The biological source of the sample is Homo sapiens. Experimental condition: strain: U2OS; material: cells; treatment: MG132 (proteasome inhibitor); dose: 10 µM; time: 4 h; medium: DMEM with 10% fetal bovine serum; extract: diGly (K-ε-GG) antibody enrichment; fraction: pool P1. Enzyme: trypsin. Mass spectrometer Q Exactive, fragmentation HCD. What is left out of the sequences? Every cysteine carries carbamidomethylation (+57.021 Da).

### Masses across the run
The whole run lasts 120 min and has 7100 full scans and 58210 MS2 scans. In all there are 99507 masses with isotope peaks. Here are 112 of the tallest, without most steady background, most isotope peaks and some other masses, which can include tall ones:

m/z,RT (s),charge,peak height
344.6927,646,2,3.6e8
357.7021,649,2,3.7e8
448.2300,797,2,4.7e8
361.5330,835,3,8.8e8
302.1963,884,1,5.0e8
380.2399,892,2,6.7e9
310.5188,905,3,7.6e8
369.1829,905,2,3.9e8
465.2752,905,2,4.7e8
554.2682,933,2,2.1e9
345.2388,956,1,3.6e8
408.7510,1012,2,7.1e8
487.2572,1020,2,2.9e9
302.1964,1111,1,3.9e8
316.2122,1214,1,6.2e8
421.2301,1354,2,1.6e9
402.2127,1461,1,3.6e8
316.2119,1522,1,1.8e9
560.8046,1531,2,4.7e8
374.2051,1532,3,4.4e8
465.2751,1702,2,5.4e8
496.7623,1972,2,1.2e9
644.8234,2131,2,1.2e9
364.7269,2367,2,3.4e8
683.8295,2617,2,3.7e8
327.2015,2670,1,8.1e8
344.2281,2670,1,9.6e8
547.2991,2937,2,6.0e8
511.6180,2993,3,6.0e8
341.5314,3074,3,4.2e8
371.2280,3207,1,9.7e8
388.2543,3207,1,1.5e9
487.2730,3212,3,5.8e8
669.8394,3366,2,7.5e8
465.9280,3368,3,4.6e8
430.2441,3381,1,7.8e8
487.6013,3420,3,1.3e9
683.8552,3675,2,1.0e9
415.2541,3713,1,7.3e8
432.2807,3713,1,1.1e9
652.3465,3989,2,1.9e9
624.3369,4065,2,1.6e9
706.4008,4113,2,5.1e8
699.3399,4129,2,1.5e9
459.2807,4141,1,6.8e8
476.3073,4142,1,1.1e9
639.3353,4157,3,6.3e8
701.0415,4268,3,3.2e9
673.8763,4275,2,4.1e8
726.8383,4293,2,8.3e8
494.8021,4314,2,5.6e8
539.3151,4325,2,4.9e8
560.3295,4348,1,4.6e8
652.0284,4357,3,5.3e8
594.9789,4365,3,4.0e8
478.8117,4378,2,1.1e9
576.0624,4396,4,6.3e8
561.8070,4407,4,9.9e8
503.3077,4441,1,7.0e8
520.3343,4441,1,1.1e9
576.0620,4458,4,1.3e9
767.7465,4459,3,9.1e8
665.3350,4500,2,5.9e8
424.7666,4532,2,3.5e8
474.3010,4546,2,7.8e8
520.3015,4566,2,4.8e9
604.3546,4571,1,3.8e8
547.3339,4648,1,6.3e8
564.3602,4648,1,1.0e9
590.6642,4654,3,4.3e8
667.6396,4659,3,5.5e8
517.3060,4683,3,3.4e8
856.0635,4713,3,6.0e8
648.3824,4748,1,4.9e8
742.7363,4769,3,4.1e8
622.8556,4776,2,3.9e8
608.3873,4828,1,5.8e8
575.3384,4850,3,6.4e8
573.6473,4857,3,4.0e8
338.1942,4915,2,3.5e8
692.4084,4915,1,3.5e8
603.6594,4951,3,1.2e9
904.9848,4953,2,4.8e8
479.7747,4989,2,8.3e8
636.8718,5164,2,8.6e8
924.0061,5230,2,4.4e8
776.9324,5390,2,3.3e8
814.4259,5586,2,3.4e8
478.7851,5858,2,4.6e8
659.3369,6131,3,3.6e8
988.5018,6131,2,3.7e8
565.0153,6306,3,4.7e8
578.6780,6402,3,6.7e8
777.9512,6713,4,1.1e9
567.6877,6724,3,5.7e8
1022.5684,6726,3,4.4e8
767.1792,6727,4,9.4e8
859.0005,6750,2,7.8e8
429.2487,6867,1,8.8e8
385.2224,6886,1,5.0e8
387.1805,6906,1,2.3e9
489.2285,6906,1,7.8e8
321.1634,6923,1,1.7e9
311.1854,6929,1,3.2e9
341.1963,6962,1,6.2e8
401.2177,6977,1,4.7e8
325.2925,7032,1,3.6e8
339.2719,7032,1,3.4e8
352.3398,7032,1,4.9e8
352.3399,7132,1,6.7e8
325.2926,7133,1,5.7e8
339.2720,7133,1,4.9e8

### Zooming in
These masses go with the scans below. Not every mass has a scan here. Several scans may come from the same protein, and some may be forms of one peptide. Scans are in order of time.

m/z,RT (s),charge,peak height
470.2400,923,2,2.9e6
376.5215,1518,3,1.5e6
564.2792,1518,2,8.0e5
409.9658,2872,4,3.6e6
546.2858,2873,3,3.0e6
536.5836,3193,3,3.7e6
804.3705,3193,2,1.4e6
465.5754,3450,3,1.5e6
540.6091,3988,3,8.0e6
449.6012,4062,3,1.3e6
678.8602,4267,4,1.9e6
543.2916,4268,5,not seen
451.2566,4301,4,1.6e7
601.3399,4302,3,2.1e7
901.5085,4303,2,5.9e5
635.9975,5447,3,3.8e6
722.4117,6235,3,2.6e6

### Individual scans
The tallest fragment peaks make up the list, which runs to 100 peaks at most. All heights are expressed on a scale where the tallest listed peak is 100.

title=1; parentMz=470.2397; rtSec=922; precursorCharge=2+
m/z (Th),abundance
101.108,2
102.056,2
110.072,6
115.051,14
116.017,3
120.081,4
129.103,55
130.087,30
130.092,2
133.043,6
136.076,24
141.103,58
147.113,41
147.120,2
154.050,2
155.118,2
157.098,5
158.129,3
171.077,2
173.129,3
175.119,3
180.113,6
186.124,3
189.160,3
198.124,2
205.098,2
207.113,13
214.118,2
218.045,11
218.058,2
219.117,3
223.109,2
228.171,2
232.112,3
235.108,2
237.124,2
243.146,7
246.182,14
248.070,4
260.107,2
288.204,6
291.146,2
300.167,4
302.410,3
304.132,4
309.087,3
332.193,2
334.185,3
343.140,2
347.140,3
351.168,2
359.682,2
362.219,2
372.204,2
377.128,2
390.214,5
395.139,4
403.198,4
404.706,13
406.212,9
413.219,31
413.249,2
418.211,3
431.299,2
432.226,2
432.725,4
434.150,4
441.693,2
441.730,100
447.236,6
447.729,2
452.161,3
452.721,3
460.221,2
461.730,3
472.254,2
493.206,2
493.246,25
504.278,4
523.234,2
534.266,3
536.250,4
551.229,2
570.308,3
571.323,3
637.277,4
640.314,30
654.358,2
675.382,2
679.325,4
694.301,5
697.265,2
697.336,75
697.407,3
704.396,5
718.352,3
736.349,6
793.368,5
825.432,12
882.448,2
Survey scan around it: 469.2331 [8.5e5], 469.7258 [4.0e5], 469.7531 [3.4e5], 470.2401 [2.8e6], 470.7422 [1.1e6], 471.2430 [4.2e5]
Ion assignments:
| m/z | ion |
|---|---|
| 147.113 | y1 |
| 246.182 | y2 |
| 406.212 | y3 |
| 493.246 | y4 |
| 640.314 | y5 |
| 697.336 | y6 |
| 300.167 | b2 |
| 447.236 | b3 |
| 534.266 | b4 |
| 694.301 | b5 |
| 793.368 | b6 |
| 129.103 | y1-H2O |
| 130.087 | y1-NH3 |
| 228.171 | y2-H2O |
| 679.325 | y6-H2O |
| 461.730 | precursor-NH3++ |
| 347.140 | int. SCV |
| 377.128 | int. FSC-H2O |
| 395.139 | int. FSC |
| 452.161 | int. GFSC |
| 101.108 | immonium K |
| 120.081 | immonium F |
| 133.043 | immonium C(cam) |
Best candidate: K(gg)GFSCVK
ID confidence: firm
Lower-ranked matches: nothing close

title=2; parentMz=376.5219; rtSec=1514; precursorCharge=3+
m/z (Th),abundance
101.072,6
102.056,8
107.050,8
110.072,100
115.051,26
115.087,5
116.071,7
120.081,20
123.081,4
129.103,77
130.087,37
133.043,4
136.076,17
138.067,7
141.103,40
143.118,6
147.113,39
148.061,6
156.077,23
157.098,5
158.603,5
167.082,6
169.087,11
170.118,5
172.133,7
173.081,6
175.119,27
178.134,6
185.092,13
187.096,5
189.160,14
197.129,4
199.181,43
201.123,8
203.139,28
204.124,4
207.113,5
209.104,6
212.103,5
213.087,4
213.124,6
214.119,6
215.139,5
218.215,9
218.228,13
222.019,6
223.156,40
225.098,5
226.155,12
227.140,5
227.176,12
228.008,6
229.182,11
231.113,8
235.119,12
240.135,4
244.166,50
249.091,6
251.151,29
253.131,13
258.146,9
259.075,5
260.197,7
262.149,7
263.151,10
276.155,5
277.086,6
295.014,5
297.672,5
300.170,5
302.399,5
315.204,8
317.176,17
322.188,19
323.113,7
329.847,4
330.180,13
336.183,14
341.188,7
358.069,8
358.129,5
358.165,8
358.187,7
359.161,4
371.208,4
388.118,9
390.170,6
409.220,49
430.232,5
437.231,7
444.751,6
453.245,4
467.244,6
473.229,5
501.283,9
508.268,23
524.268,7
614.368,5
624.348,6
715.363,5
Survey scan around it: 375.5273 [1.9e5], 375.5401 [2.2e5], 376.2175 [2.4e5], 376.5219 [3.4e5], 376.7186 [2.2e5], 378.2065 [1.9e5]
Ion assignments:
| m/z | ion |
|---|---|
| 175.119 | y1 |
| 322.188 | y2 |
| 409.220 | y3 |
| 277.086 | b2 |
| 390.170 | b3 |
| 317.176 | y4-H2O++ |
| 213.087 | b2-CH4SO |
| 259.075 | b2-H2O |
| 249.091 | a2 |
| 102.056 | immonium E |
| 120.081 | immonium F |
Best candidate: M(ox)ELSK(gg)SFR
ID confidence: good
Lower-ranked matches: nothing close

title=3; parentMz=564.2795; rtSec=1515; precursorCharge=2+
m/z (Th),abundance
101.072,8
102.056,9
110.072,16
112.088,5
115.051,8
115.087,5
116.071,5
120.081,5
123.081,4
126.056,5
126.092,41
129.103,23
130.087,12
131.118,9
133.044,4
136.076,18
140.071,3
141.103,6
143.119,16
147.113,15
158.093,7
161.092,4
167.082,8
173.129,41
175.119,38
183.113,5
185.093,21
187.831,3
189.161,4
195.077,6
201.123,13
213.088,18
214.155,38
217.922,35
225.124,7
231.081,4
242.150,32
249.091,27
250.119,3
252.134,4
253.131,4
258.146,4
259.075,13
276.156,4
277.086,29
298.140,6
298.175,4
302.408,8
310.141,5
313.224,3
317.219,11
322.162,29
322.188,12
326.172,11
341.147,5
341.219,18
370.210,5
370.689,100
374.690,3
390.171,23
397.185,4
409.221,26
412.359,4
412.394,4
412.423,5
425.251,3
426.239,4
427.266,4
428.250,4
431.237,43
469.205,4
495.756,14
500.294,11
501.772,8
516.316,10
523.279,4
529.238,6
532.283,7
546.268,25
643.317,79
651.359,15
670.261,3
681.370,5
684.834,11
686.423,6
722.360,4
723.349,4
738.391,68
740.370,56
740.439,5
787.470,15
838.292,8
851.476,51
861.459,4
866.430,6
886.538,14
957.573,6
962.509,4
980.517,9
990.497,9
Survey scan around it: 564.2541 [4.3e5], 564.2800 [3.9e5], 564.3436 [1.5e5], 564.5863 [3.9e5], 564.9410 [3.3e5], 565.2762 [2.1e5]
The same neutral mass as scan 2, at another charge and at about the same time. Shared peaks include scan 2's b2, b3, y1, y2 and y3.
Ion assignments:
| m/z | ion |
|---|---|
| 175.119 | y1 |
| 322.188 | y2 |
| 409.221 | y3 |
| 651.359 | y4 |
| 738.391 | y5 |
| 851.476 | y6 |
| 426.239 | y6++ |
| 980.517 | y7 |
| 277.086 | b2 |
| 390.171 | b3 |
| 158.093 | y1-NH3 |
| 962.509 | y7-H2O |
| 213.088 | b2-CH4SO |
| 259.075 | b2-H2O |
| 326.172 | b3-CH4SO |
| 249.091 | a2 |
| 532.283 | precursor-CH4SO++ |
| 102.056 | immonium E |
| 112.088 | immonium R-NH3 |
| 120.081 | immonium F |
Best candidate: M(ox)ELSK(gg)SFR
ID confidence: firm
Lower-ranked matches: nothing close

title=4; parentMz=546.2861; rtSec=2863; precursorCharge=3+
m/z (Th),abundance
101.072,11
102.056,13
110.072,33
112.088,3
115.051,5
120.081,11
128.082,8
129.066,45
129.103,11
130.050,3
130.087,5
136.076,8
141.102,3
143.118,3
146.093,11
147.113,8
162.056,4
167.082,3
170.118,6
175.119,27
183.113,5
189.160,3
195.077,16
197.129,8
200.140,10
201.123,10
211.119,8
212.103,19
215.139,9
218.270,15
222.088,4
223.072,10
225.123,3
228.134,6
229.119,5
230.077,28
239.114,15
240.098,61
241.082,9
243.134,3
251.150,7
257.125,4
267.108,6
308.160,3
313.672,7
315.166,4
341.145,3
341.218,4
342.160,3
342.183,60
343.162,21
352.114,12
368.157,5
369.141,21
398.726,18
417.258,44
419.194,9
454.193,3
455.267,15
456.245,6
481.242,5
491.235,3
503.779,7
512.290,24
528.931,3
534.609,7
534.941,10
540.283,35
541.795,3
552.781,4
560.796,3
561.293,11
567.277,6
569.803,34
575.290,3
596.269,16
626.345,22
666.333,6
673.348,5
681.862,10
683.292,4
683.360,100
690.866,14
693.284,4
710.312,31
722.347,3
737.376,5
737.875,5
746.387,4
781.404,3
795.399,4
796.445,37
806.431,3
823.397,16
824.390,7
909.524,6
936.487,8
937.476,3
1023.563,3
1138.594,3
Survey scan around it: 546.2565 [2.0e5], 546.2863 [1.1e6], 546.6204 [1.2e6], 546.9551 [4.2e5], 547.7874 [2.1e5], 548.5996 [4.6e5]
Ion assignments:
| m/z | ion |
|---|---|
| 175.119 | y1 |
| 417.258 | y2 |
| 683.360 | y4 |
| 342.183 | y4++ |
| 796.445 | y5 |
| 398.726 | y5++ |
| 909.524 | y6 |
| 455.267 | y6++ |
| 1023.563 | y7 |
| 512.290 | y7++ |
| 1138.594 | y8 |
| 569.803 | y8++ |
| 626.345 | y9++ |
| 690.866 | y10++ |
| 257.125 | b2 |
| 666.333 | y4-NH3 |
| 503.779 | y7-NH3++ |
| 560.796 | y8-H2O++ |
| 561.293 | y8-NH3++ |
| 681.862 | y10-H2O++ |
| 746.387 | y11-NH3++ |
| 239.114 | b2-H2O |
| 240.098 | b2-NH3 |
| 368.157 | b3-H2O |
| 369.141 | b3-NH3 |
| 481.242 | b4-H2O |
| 596.269 | b5-H2O |
| 710.312 | b6-H2O |
| 823.397 | b7-H2O |
| 936.487 | b8-H2O |
| 101.072 | a1 |
| 540.283 | precursor-H2O+++ |
| 200.140 | int. NL-CO |
| 201.123 | int. LD-CO |
| 215.139 | int. EL-CO |
| 225.123 | int. EL-H2O |
| 228.134 | int. NL |
| 229.119 | int. LD |
| 230.077 | int. DN |
| 243.134 | int. EL |
| 251.150 | int. LH |
| 267.108 | int. HE |
| 341.218 | int. NLL |
| 343.162 | int. LDN |
| 456.245 | int. LDNL |
| 102.056 | immonium E |
| 110.072 | immonium H |
| 112.088 | immonium R-NH3 |
Best candidate: QQELDNLLHEK(gg)R
ID confidence: firm
Lower-ranked matches: nothing close

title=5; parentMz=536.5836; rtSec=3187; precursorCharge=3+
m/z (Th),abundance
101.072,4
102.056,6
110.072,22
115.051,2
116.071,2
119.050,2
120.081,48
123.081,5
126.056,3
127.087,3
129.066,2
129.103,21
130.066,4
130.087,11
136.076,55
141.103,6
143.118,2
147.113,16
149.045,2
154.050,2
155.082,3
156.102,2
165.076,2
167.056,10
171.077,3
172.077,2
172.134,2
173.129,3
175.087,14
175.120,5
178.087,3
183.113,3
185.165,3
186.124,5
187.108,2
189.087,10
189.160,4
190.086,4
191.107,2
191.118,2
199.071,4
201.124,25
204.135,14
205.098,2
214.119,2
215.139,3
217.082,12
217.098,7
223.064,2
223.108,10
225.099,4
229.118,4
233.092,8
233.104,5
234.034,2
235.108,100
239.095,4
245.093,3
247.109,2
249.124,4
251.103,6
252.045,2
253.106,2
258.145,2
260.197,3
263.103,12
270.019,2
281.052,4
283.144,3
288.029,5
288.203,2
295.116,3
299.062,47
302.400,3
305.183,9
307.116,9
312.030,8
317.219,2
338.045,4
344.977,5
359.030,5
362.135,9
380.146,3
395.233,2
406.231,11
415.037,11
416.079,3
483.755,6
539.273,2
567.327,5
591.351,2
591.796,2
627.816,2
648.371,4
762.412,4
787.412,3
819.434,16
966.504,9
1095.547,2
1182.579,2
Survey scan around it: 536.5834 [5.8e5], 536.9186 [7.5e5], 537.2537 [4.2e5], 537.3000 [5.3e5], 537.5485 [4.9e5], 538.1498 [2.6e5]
Ion assignments:
| m/z | ion |
|---|---|
| 147.113 | y1 |
| 204.135 | y2 |
| 305.183 | y3 |
| 406.231 | y4 |
| 648.371 | y5 |
| 762.412 | y6 |
| 819.434 | y7 |
| 966.504 | y8 |
| 483.755 | y8++ |
| 1095.547 | y9 |
| 1182.579 | y10 |
| 591.796 | y10++ |
| 263.103 | b2 |
| 129.103 | y1-H2O |
| 130.087 | y1-NH3 |
| 186.124 | y2-H2O |
| 187.108 | y2-NH3 |
| 539.273 | y9-H2O++ |
| 245.093 | b2-H2O |
| 235.108 | a2 |
| 189.087 | int. SE-CO |
| 199.071 | int. SE-H2O |
| 205.098 | int. FG |
| 217.082 | int. SE |
| 223.108 | int. YS-CO |
| 233.092 | int. YS-H2O |
| 251.103 | int. YS |
| 362.135 | int. YSE-H2O |
| 380.146 | int. YSE |
| 102.056 | immonium E |
| 120.081 | immonium F |
| 136.076 | immonium Y |
Best candidate: DFYSEFGNK(gg)TTGK
ID confidence: firm
Lower-ranked matches: nothing close

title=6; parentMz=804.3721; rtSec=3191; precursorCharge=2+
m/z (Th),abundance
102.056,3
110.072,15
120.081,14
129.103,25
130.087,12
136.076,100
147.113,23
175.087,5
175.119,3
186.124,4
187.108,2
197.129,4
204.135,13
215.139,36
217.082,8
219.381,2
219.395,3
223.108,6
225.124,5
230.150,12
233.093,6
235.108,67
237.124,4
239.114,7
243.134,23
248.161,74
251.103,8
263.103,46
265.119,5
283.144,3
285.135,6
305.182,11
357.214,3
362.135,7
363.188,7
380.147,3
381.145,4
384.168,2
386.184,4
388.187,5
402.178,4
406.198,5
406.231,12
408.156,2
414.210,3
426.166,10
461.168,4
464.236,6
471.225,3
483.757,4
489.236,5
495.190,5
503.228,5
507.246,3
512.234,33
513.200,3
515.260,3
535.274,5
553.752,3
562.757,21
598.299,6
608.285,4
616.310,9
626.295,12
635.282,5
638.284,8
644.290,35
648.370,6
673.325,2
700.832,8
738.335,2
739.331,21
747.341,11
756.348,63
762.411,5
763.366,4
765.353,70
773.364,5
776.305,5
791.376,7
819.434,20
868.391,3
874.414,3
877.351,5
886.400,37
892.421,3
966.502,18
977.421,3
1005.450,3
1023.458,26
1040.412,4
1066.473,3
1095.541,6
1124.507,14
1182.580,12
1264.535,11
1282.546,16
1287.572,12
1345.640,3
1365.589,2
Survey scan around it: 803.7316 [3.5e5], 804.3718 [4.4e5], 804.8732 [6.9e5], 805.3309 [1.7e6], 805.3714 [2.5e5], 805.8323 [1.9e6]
Same neutral mass as scan 5, in a different charge state and at about the same time. The peaks in common include scan 5's y4, y5, y6, y7, y8, y8++, y9 and y10.
Ion assignments:
| m/z | ion |
|---|---|
| 147.113 | y1 |
| 204.135 | y2 |
| 305.182 | y3 |
| 406.231 | y4 |
| 648.370 | y5 |
| 762.411 | y6 |
| 819.434 | y7 |
| 966.502 | y8 |
| 483.757 | y8++ |
| 1095.541 | y9 |
| 1182.580 | y10 |
| 1345.640 | y11 |
| 673.325 | y11++ |
| 263.103 | b2 |
| 426.166 | b3 |
| 513.200 | b4 |
| 129.103 | y1-H2O |
| 130.087 | y1-NH3 |
| 186.124 | y2-H2O |
| 187.108 | y2-NH3 |
| 408.156 | b3-H2O |
| 495.190 | b4-H2O |
| 235.108 | a2 |
| 362.135 | int. YSE-H2O |
| 380.147 | int. YSE |
| 414.210 | int. GNK(gg) |
| 515.260 | int. GNK(gg)T |
| 102.056 | immonium E |
| 120.081 | immonium F |
| 136.076 | immonium Y |
Best candidate: DFYSEFGNK(gg)TTGK
ID confidence: firm
Lower-ranked matches: nothing close

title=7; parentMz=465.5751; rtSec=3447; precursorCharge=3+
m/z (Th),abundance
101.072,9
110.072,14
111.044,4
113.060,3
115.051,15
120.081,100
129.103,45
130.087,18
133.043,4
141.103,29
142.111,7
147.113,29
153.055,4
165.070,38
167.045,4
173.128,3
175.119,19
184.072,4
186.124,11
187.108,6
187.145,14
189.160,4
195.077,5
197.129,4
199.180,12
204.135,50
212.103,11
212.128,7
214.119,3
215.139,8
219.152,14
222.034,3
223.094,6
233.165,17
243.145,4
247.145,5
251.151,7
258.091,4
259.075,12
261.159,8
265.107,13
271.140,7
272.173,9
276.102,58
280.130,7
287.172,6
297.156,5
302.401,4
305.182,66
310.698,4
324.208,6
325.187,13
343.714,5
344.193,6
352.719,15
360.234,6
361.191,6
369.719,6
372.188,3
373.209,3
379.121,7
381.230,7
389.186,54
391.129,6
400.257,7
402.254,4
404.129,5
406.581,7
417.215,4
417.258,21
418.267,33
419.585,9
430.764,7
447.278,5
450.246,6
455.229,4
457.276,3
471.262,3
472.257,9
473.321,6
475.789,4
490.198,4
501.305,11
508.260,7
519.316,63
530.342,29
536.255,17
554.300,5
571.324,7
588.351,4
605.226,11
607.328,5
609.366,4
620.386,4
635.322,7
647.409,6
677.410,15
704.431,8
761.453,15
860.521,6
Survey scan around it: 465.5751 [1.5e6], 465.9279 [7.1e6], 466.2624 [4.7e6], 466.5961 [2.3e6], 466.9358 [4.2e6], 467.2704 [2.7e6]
Ion assignments:
| m/z | ion |
|---|---|
| 175.119 | y1 |
| 417.258 | y2 |
| 530.342 | y3 |
| 677.410 | y4 |
| 276.102 | b2 |
| 391.129 | b3 |
| 490.198 | b4 |
| 605.226 | b5 |
| 212.103 | b2-CH4SO |
| 258.091 | b2-H2O |
| 259.075 | b2-NH3 |
| 101.072 | immonium Q |
| 120.081 | immonium F |
Best candidate: M(ox)QDVDLFIK(gg)R
ID confidence: firm
Lower-ranked matches: nothing close

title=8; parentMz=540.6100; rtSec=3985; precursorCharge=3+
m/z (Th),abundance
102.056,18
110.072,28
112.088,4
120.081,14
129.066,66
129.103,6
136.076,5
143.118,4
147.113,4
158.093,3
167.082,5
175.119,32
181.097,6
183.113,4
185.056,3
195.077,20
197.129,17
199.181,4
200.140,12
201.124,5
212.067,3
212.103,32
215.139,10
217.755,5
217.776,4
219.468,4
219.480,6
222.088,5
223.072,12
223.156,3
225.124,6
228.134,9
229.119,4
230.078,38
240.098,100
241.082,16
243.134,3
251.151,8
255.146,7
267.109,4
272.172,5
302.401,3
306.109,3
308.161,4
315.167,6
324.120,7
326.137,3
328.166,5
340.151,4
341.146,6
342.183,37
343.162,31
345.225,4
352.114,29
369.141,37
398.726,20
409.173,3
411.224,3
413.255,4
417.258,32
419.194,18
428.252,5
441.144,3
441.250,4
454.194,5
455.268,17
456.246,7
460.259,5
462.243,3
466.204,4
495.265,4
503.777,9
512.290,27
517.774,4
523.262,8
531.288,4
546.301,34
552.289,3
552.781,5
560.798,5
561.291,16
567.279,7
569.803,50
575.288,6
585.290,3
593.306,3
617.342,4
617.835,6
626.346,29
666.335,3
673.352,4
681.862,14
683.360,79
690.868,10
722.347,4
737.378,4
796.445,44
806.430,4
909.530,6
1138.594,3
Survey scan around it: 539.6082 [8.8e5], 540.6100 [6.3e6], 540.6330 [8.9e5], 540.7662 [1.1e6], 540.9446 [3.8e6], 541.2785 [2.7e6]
Compared with scan 4, the neutral mass is about 17.03 Da lighter. Recurring here: that scan's y5++, y6, y6++, y7++, y8, y8++, y9++ and y10++. Shifted by that mass: scan 4's b2 to 240.098.
Ion assignments:
| m/z | ion |
|---|---|
| 175.119 | y1 |
| 417.258 | y2 |
| 546.301 | y3 |
| 683.360 | y4 |
| 342.183 | y4++ |
| 796.445 | y5 |
| 398.726 | y5++ |
| 909.530 | y6 |
| 455.268 | y6++ |
| 512.290 | y7++ |
| 1138.594 | y8 |
| 569.803 | y8++ |
| 626.346 | y9++ |
| 690.868 | y10++ |
| 240.098 | b2 |
| 369.141 | b3 |
| 158.093 | y1-NH3 |
| 666.335 | y4-NH3 |
| 503.777 | y7-NH3++ |
| 560.798 | y8-H2O++ |
| 561.291 | y8-NH3++ |
| 617.342 | y9-H2O++ |
| 617.835 | y9-NH3++ |
| 681.862 | y10-H2O++ |
| 222.088 | b2-H2O |
| 223.072 | b2-NH3 |
| 352.114 | b3-NH3 |
| 212.103 | a2 |
| 341.146 | a3 |
| 200.140 | int. NL-CO |
| 201.124 | int. LD-CO |
| 215.139 | int. EL-CO |
| 223.156 | int. LH-CO |
| 225.124 | int. EL-H2O |
| 228.134 | int. NL |
| 229.119 | int. LD |
| 230.078 | int. DN |
| 243.134 | int. EL |
| 251.151 | int. LH |
| 267.109 | int. HE |
| 343.162 | int. LDN |
| 456.246 | int. LDNL |
| 102.056 | immonium E |
| 110.072 | immonium H |
| 112.088 | immonium R-NH3 |
Best candidate: (pyro)-QQELDNLLHEK(gg)R
ID confidence: firm
Lower-ranked matches: nothing close

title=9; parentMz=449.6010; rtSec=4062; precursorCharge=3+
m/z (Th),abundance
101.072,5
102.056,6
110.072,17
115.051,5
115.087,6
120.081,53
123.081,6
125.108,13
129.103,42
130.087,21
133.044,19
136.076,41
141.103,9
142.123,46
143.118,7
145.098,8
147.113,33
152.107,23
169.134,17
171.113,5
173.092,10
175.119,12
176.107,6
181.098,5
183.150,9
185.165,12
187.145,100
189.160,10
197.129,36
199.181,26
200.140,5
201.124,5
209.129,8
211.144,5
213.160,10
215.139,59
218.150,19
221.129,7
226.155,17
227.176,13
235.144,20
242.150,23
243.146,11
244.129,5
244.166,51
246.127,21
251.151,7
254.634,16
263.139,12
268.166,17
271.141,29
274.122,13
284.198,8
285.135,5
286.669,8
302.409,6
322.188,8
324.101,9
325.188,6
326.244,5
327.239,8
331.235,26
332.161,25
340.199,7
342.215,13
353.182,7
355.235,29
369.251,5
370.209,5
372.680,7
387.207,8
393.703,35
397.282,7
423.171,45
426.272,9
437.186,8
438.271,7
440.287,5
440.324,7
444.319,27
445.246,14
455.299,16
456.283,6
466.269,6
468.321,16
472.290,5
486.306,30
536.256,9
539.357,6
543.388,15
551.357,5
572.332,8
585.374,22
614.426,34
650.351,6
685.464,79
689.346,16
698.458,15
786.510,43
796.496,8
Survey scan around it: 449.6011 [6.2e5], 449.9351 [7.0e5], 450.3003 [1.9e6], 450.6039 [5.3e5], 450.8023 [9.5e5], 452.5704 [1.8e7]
Ion assignments:
| m/z | ion |
|---|---|
| 147.113 | y1 |
| 244.166 | y2 |
| 486.306 | y3 |
| 585.374 | y4 |
| 698.458 | y5 |
| 263.139 | b2 |
| 423.171 | b3 |
| 536.256 | b4 |
| 129.103 | y1-H2O |
| 130.087 | y1-NH3 |
| 226.155 | y2-H2O |
| 235.144 | a2 |
| 133.044 | immonium C(cam) |
| 136.076 | immonium Y |
Best candidate: VYCIILVK(gg)PK
ID confidence: firm
Lower-ranked matches: nothing close
Further peaks fit a co-eluting peptide: LTAAVLLAK, 2+, precursor 450.30. Ions: b2 215.139, y2 218.150, y3 331.235, y4 444.319, b5 456.283, y5 543.388, y6 614.426, y7 685.464, y8 786.510

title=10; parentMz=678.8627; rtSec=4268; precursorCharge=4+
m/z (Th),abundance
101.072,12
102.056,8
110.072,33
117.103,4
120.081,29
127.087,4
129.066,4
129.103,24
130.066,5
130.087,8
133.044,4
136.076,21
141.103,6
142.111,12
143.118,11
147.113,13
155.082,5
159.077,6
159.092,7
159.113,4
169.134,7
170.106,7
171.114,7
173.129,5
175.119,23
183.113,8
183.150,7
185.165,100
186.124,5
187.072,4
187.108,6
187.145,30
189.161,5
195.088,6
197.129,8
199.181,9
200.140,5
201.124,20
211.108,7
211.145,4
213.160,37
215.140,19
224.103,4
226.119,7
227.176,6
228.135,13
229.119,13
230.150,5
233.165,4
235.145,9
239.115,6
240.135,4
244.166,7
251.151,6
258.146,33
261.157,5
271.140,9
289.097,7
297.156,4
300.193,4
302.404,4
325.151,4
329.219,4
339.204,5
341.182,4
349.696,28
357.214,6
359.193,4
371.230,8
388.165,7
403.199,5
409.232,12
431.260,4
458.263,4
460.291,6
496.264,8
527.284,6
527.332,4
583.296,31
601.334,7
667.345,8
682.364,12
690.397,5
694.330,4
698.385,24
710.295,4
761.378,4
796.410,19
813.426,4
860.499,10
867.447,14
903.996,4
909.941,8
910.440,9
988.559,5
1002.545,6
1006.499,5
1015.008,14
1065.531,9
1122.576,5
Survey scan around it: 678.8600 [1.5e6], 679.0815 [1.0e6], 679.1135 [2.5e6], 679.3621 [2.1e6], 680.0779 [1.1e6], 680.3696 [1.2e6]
Ion assignments:
| m/z | ion |
|---|---|
| 175.119 | y1 |
| 409.232 | y3 |
| 496.264 | y4 |
| 583.296 | y5 |
| 682.364 | y6 |
| 796.410 | y7 |
| 867.447 | y8 |
| 909.941 | y14++ |
| 1015.008 | y16++ |
| 1065.531 | y17++ |
| 213.160 | b2 |
| 300.193 | b3 |
| 357.214 | b4 |
| 1006.499 | y16-NH3++ |
| 339.204 | b4-H2O |
| 185.165 | a2 |
| 329.219 | a4 |
| 240.135 | int. SGI-H2O |
| 258.146 | int. SGI |
| 371.230 | int. SGII |
| 101.072 | immonium Q |
| 102.056 | immonium E |
| 110.072 | immonium H |
| 159.092 | immonium W |
| 910.440 | y14++ isotope |
Best candidate: IVSGIITPIHEQWEK(gg)ANVSSPHR
ID confidence: firm
Lower-ranked matches: nothing close

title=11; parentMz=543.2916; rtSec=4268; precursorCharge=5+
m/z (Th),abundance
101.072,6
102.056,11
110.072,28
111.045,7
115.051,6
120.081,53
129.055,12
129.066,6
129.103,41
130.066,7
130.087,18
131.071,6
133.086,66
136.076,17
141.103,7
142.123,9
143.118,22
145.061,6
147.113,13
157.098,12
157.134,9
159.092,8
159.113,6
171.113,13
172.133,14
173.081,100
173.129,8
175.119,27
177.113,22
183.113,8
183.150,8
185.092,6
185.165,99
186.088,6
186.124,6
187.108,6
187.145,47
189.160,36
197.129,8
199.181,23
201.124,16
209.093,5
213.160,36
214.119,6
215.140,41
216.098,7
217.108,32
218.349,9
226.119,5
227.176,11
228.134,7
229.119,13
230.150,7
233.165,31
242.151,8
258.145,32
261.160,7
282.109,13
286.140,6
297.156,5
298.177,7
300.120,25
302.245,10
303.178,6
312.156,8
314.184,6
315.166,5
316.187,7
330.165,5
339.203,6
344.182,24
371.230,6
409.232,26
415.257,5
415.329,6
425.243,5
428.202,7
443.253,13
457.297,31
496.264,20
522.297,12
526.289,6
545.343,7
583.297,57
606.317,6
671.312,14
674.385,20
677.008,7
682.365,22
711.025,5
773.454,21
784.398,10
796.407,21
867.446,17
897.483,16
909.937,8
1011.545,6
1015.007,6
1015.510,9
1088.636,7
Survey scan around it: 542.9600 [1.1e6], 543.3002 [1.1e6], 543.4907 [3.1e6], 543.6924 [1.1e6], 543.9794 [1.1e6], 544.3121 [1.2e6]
The same neutral mass as scan 10, at another charge and at about the same time. The peaks in common include scan 10's y3, y4, y5, y6, y7, y8, y14++ and y16++.
Ion assignments:
| m/z | ion |
|---|---|
| 175.119 | y1 |
| 409.232 | y3 |
| 496.264 | y4 |
| 583.297 | y5 |
| 682.365 | y6 |
| 796.407 | y7 |
| 867.446 | y8 |
| 909.937 | y14++ |
| 1015.007 | y16++ |
| 677.008 | y16+++ |
| 213.160 | b2 |
| 339.203 | b4-H2O |
| 185.165 | a2 |
| 258.145 | int. SGI |
| 371.230 | int. SGII |
| 101.072 | immonium Q |
| 102.056 | immonium E |
| 110.072 | immonium H |
| 159.092 | immonium W |
| 1015.510 | y16++ isotope |
Best candidate: IVSGIITPIHEQWEK(gg)ANVSSPHR
ID confidence: good
Lower-ranked matches: nothing close

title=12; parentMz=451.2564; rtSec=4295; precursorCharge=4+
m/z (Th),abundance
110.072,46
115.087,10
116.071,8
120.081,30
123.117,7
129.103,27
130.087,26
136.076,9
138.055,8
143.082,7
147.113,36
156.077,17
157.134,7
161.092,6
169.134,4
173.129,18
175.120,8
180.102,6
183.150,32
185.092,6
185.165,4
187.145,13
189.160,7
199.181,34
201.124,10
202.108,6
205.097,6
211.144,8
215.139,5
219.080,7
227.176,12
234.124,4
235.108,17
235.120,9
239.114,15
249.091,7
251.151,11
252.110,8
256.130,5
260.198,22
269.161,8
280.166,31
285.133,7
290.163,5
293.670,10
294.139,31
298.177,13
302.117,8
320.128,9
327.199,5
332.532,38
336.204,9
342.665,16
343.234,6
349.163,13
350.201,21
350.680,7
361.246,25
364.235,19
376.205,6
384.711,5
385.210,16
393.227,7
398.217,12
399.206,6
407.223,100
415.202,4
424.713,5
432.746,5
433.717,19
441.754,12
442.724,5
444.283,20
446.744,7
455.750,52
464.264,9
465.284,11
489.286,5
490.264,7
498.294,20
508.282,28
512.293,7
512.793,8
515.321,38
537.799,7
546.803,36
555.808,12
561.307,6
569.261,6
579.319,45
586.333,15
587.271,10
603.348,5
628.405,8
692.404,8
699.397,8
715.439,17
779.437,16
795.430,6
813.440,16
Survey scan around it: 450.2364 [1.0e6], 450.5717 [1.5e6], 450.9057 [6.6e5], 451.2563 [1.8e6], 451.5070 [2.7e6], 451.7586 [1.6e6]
Ion assignments:
| m/z | ion |
|---|---|
| 147.113 | y1 |
| 260.198 | y2 |
| 361.246 | y3 |
| 508.282 | y4 |
| 579.319 | y5 |
| 290.163 | y5++ |
| 692.404 | y6 |
| 779.437 | y7 |
| 227.176 | b2 |
| 364.235 | b3 |
| 465.284 | b4 |
| 699.397 | b6 |
| 350.201 | b6++ |
| 813.440 | b7 |
| 407.223 | b7++ |
| 455.750 | b8++ |
| 512.293 | b9++ |
| 555.808 | b10++ |
| 129.103 | y1-H2O |
| 130.087 | y1-NH3 |
| 343.234 | y3-H2O |
| 444.283 | y4-CH4SO |
| 515.321 | y5-CH4SO |
| 561.307 | y5-H2O |
| 628.405 | y6-CH4SO |
| 715.439 | y7-CH4SO |
| 795.430 | b7-H2O |
| 398.217 | b7-H2O++ |
| 546.803 | b10-H2O++ |
| 603.348 | b11-H2O++ |
| 199.181 | a2 |
| 173.129 | int. IS-CO |
| 183.150 | int. PI-CO |
| 187.145 | int. TL-CO |
| 201.124 | int. IS |
| 211.144 | int. PI |
| 215.139 | int. TL |
| 219.080 | int. AM(ox) |
| 235.120 | int. PH |
| 239.114 | int. HT |
| 249.091 | int. M(ox)T |
| 251.151 | int. LH |
| 252.110 | int. HN |
| 280.166 | int. PIS-H2O |
| 298.177 | int. PIS |
| 302.117 | int. AM(ox)T-H2O |
| 320.128 | int. AM(ox)T |
| 349.163 | int. PHN |
| 110.072 | immonium H |
| 512.793 | b9++ isotope |
Best candidate: LLHTPHNPISLAM(ox)TLK
ID confidence: firm
Lower-ranked matches: nothing close

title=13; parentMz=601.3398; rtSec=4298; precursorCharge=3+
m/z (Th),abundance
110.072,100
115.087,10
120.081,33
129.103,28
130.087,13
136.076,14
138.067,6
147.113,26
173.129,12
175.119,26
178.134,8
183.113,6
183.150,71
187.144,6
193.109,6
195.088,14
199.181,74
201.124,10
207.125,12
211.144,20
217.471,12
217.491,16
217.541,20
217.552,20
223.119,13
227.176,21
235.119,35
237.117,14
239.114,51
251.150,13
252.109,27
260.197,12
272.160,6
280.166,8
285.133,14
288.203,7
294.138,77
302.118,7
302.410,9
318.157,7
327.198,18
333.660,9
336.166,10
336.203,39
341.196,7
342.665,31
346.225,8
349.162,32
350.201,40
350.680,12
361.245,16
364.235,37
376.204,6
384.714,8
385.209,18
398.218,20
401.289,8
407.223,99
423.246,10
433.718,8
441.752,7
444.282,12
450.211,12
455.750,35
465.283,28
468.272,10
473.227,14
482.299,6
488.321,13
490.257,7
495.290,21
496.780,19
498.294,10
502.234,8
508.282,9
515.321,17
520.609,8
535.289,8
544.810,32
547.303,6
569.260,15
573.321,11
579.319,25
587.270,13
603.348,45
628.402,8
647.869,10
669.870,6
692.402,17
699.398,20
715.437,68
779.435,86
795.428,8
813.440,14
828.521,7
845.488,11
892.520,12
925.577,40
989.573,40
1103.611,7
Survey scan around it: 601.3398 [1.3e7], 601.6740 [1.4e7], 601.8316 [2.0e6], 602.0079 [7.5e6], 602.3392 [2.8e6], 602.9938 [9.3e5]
Same neutral mass as scan 12, at another charge and at about the same time. Shared peaks include that scan's b8++, y1, y2, y3, y4, y5, y6 and y7.
Ion assignments:
| m/z | ion |
|---|---|
| 147.113 | y1 |
| 260.197 | y2 |
| 361.245 | y3 |
| 508.282 | y4 |
| 579.319 | y5 |
| 692.402 | y6 |
| 779.435 | y7 |
| 892.520 | y8 |
| 989.573 | y9 |
| 495.290 | y9++ |
| 1103.611 | y10 |
| 227.176 | b2 |
| 364.235 | b3 |
| 465.283 | b4 |
| 699.398 | b6 |
| 350.201 | b6++ |
| 813.440 | b7 |
| 407.223 | b7++ |
| 455.750 | b8++ |
| 647.869 | b12++ |
| 129.103 | y1-H2O |
| 130.087 | y1-NH3 |
| 444.282 | y4-CH4SO |
| 515.321 | y5-CH4SO |
| 628.402 | y6-CH4SO |
| 715.437 | y7-CH4SO |
| 828.521 | y8-CH4SO |
| 925.577 | y9-CH4SO |
| 346.225 | b3-H2O |
| 341.196 | b6-H2O++ |
| 795.428 | b7-H2O |
| 398.218 | b7-H2O++ |
| 603.348 | b11-H2O++ |
| 199.181 | a2 |
| 173.129 | int. IS-CO |
| 183.113 | int. IS-H2O |
| 183.150 | int. PI-CO |
| 201.124 | int. IS |
| 207.125 | int. PH-CO |
| 211.144 | int. PI |
| 235.119 | int. PH |
| 239.114 | int. HT |
| 251.150 | int. LH |
| 252.109 | int. HN |
| 272.160 | int. SLA |
| 318.157 | int. HTP-H2O |
| 336.166 | int. HTP |
| 349.162 | int. PHN |
| 450.211 | int. TPHN |
| 473.227 | int. HTPH |
| 482.299 | int. PISLA |
| 110.072 | immonium H |
Best candidate: LLHTPHNPISLAM(ox)TLK
ID confidence: firm
Lower-ranked matches: nothing close

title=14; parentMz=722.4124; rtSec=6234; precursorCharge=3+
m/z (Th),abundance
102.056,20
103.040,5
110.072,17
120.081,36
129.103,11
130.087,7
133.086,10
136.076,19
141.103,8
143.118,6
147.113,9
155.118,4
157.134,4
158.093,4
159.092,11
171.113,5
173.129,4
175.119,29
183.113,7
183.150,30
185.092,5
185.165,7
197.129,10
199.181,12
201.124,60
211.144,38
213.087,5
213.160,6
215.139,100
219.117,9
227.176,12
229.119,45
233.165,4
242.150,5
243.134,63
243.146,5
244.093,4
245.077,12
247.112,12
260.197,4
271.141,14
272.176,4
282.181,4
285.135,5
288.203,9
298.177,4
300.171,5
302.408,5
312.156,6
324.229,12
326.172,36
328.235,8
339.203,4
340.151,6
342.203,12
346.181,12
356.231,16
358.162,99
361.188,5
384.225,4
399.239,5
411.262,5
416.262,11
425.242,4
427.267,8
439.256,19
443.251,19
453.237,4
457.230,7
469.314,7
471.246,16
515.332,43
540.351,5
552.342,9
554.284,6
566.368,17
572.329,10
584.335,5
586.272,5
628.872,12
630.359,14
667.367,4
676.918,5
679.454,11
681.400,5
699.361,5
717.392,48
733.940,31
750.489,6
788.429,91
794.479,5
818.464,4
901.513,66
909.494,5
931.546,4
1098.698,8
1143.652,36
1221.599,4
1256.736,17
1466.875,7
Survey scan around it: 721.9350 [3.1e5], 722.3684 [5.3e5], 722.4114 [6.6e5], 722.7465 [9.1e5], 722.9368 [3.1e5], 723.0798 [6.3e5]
Ion assignments:
| m/z | ion |
|---|---|
| 175.119 | y1 |
| 288.203 | y2 |
| 416.262 | y3 |
| 515.332 | y4 |
| 630.359 | y5 |
| 717.392 | y6 |
| 788.429 | y7 |
| 901.513 | y8 |
| 1143.652 | y9 |
| 572.329 | y9++ |
| 1256.736 | y10 |
| 628.872 | y10++ |
| 1466.875 | y12 |
| 733.940 | y12++ |
| 243.134 | b2 |
| 358.162 | b3 |
| 471.246 | b4 |
| 584.335 | b5 |
| 699.361 | b6 |
| 909.494 | b8 |
| 158.093 | y1-NH3 |
| 399.239 | y3-NH3 |
| 340.151 | b3-H2O |
| 453.237 | b4-H2O |
| 215.139 | a2 |
| 443.251 | a4 |
| 183.150 | int. PI-CO |
| 185.092 | int. DP-CO |
| 199.181 | int. IL-CO |
| 201.124 | int. DI-CO |
| 211.144 | int. PI |
| 213.087 | int. DP |
| 227.176 | int. IL |
| 229.119 | int. DI |
| 242.150 | int. QI |
| 245.077 | int. ED |
| 324.229 | int. PII |
| 326.172 | int. LDP |
| 328.235 | int. IK(gg)-CO |
| 342.203 | int. DIL |
| 356.231 | int. IK(gg) |
| 427.267 | int. K(gg)IA |
| 439.256 | int. ILDP |
| 457.230 | int. DILD |
| 469.314 | int. IIK(gg) |
| 540.351 | int. IK(gg)IA |
| 566.368 | int. PIIK(gg) |
| 679.454 | int. PIIK(gg)I |
| 750.489 | int. PIIK(gg)IA |
| 102.056 | immonium E |
Best candidate: LEDILDPIIK(gg)IASDVQIR
ID confidence: firm
Lower-ranked matches: nothing close

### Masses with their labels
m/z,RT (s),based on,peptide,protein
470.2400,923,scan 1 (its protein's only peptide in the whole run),K(gg)GFSCVK,POMP (rests on one peptide)
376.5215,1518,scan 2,M(ox)ELSK(gg)SFR,C1GALT1C1
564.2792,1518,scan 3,M(ox)ELSK(gg)SFR,C1GALT1C1
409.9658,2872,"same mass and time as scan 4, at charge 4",QQELDNLLHEK(gg)R,TBL3
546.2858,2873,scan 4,QQELDNLLHEK(gg)R,TBL3
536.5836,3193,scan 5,DFYSEFGNK(gg)TTGK,NISCH
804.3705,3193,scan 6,DFYSEFGNK(gg)TTGK,NISCH
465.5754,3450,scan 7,M(ox)QDVDLFIK(gg)R,SEPSECS
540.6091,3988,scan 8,(pyro)-QQELDNLLHEK(gg)R,TBL3
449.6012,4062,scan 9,VYCIILVK(gg)PK,C1GALT1C1
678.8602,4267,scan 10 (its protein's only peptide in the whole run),IVSGIITPIHEQWEK(gg)ANVSSPHR,PSMF1 (rests on one peptide)
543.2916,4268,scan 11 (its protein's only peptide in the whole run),IVSGIITPIHEQWEK(gg)ANVSSPHR,PSMF1 (rests on one peptide)
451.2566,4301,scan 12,LLHTPHNPISLAM(ox)TLK,SEPSECS
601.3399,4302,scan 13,LLHTPHNPISLAM(ox)TLK,SEPSECS
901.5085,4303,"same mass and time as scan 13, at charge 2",LLHTPHNPISLAM(ox)TLK,SEPSECS
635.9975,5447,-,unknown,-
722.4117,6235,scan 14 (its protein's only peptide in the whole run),LEDILDPIIK(gg)IASDVQIR,TMED5 (rests on one peptide)

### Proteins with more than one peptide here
- Scans 2, 3 and 9: 2 peptides of C1GALT1-specific chaperone 1 (C1GALT1C1, Q96EU7). These scans cover residues 61-78 of its 318 residues.
- Scans 7, 12 and 13: 2 peptides of O-phosphoseryl-tRNA(Sec) selenium transferase (SEPSECS, Q9HD40). These scans cover residues 363-378 and 444-453 of its 501 residues.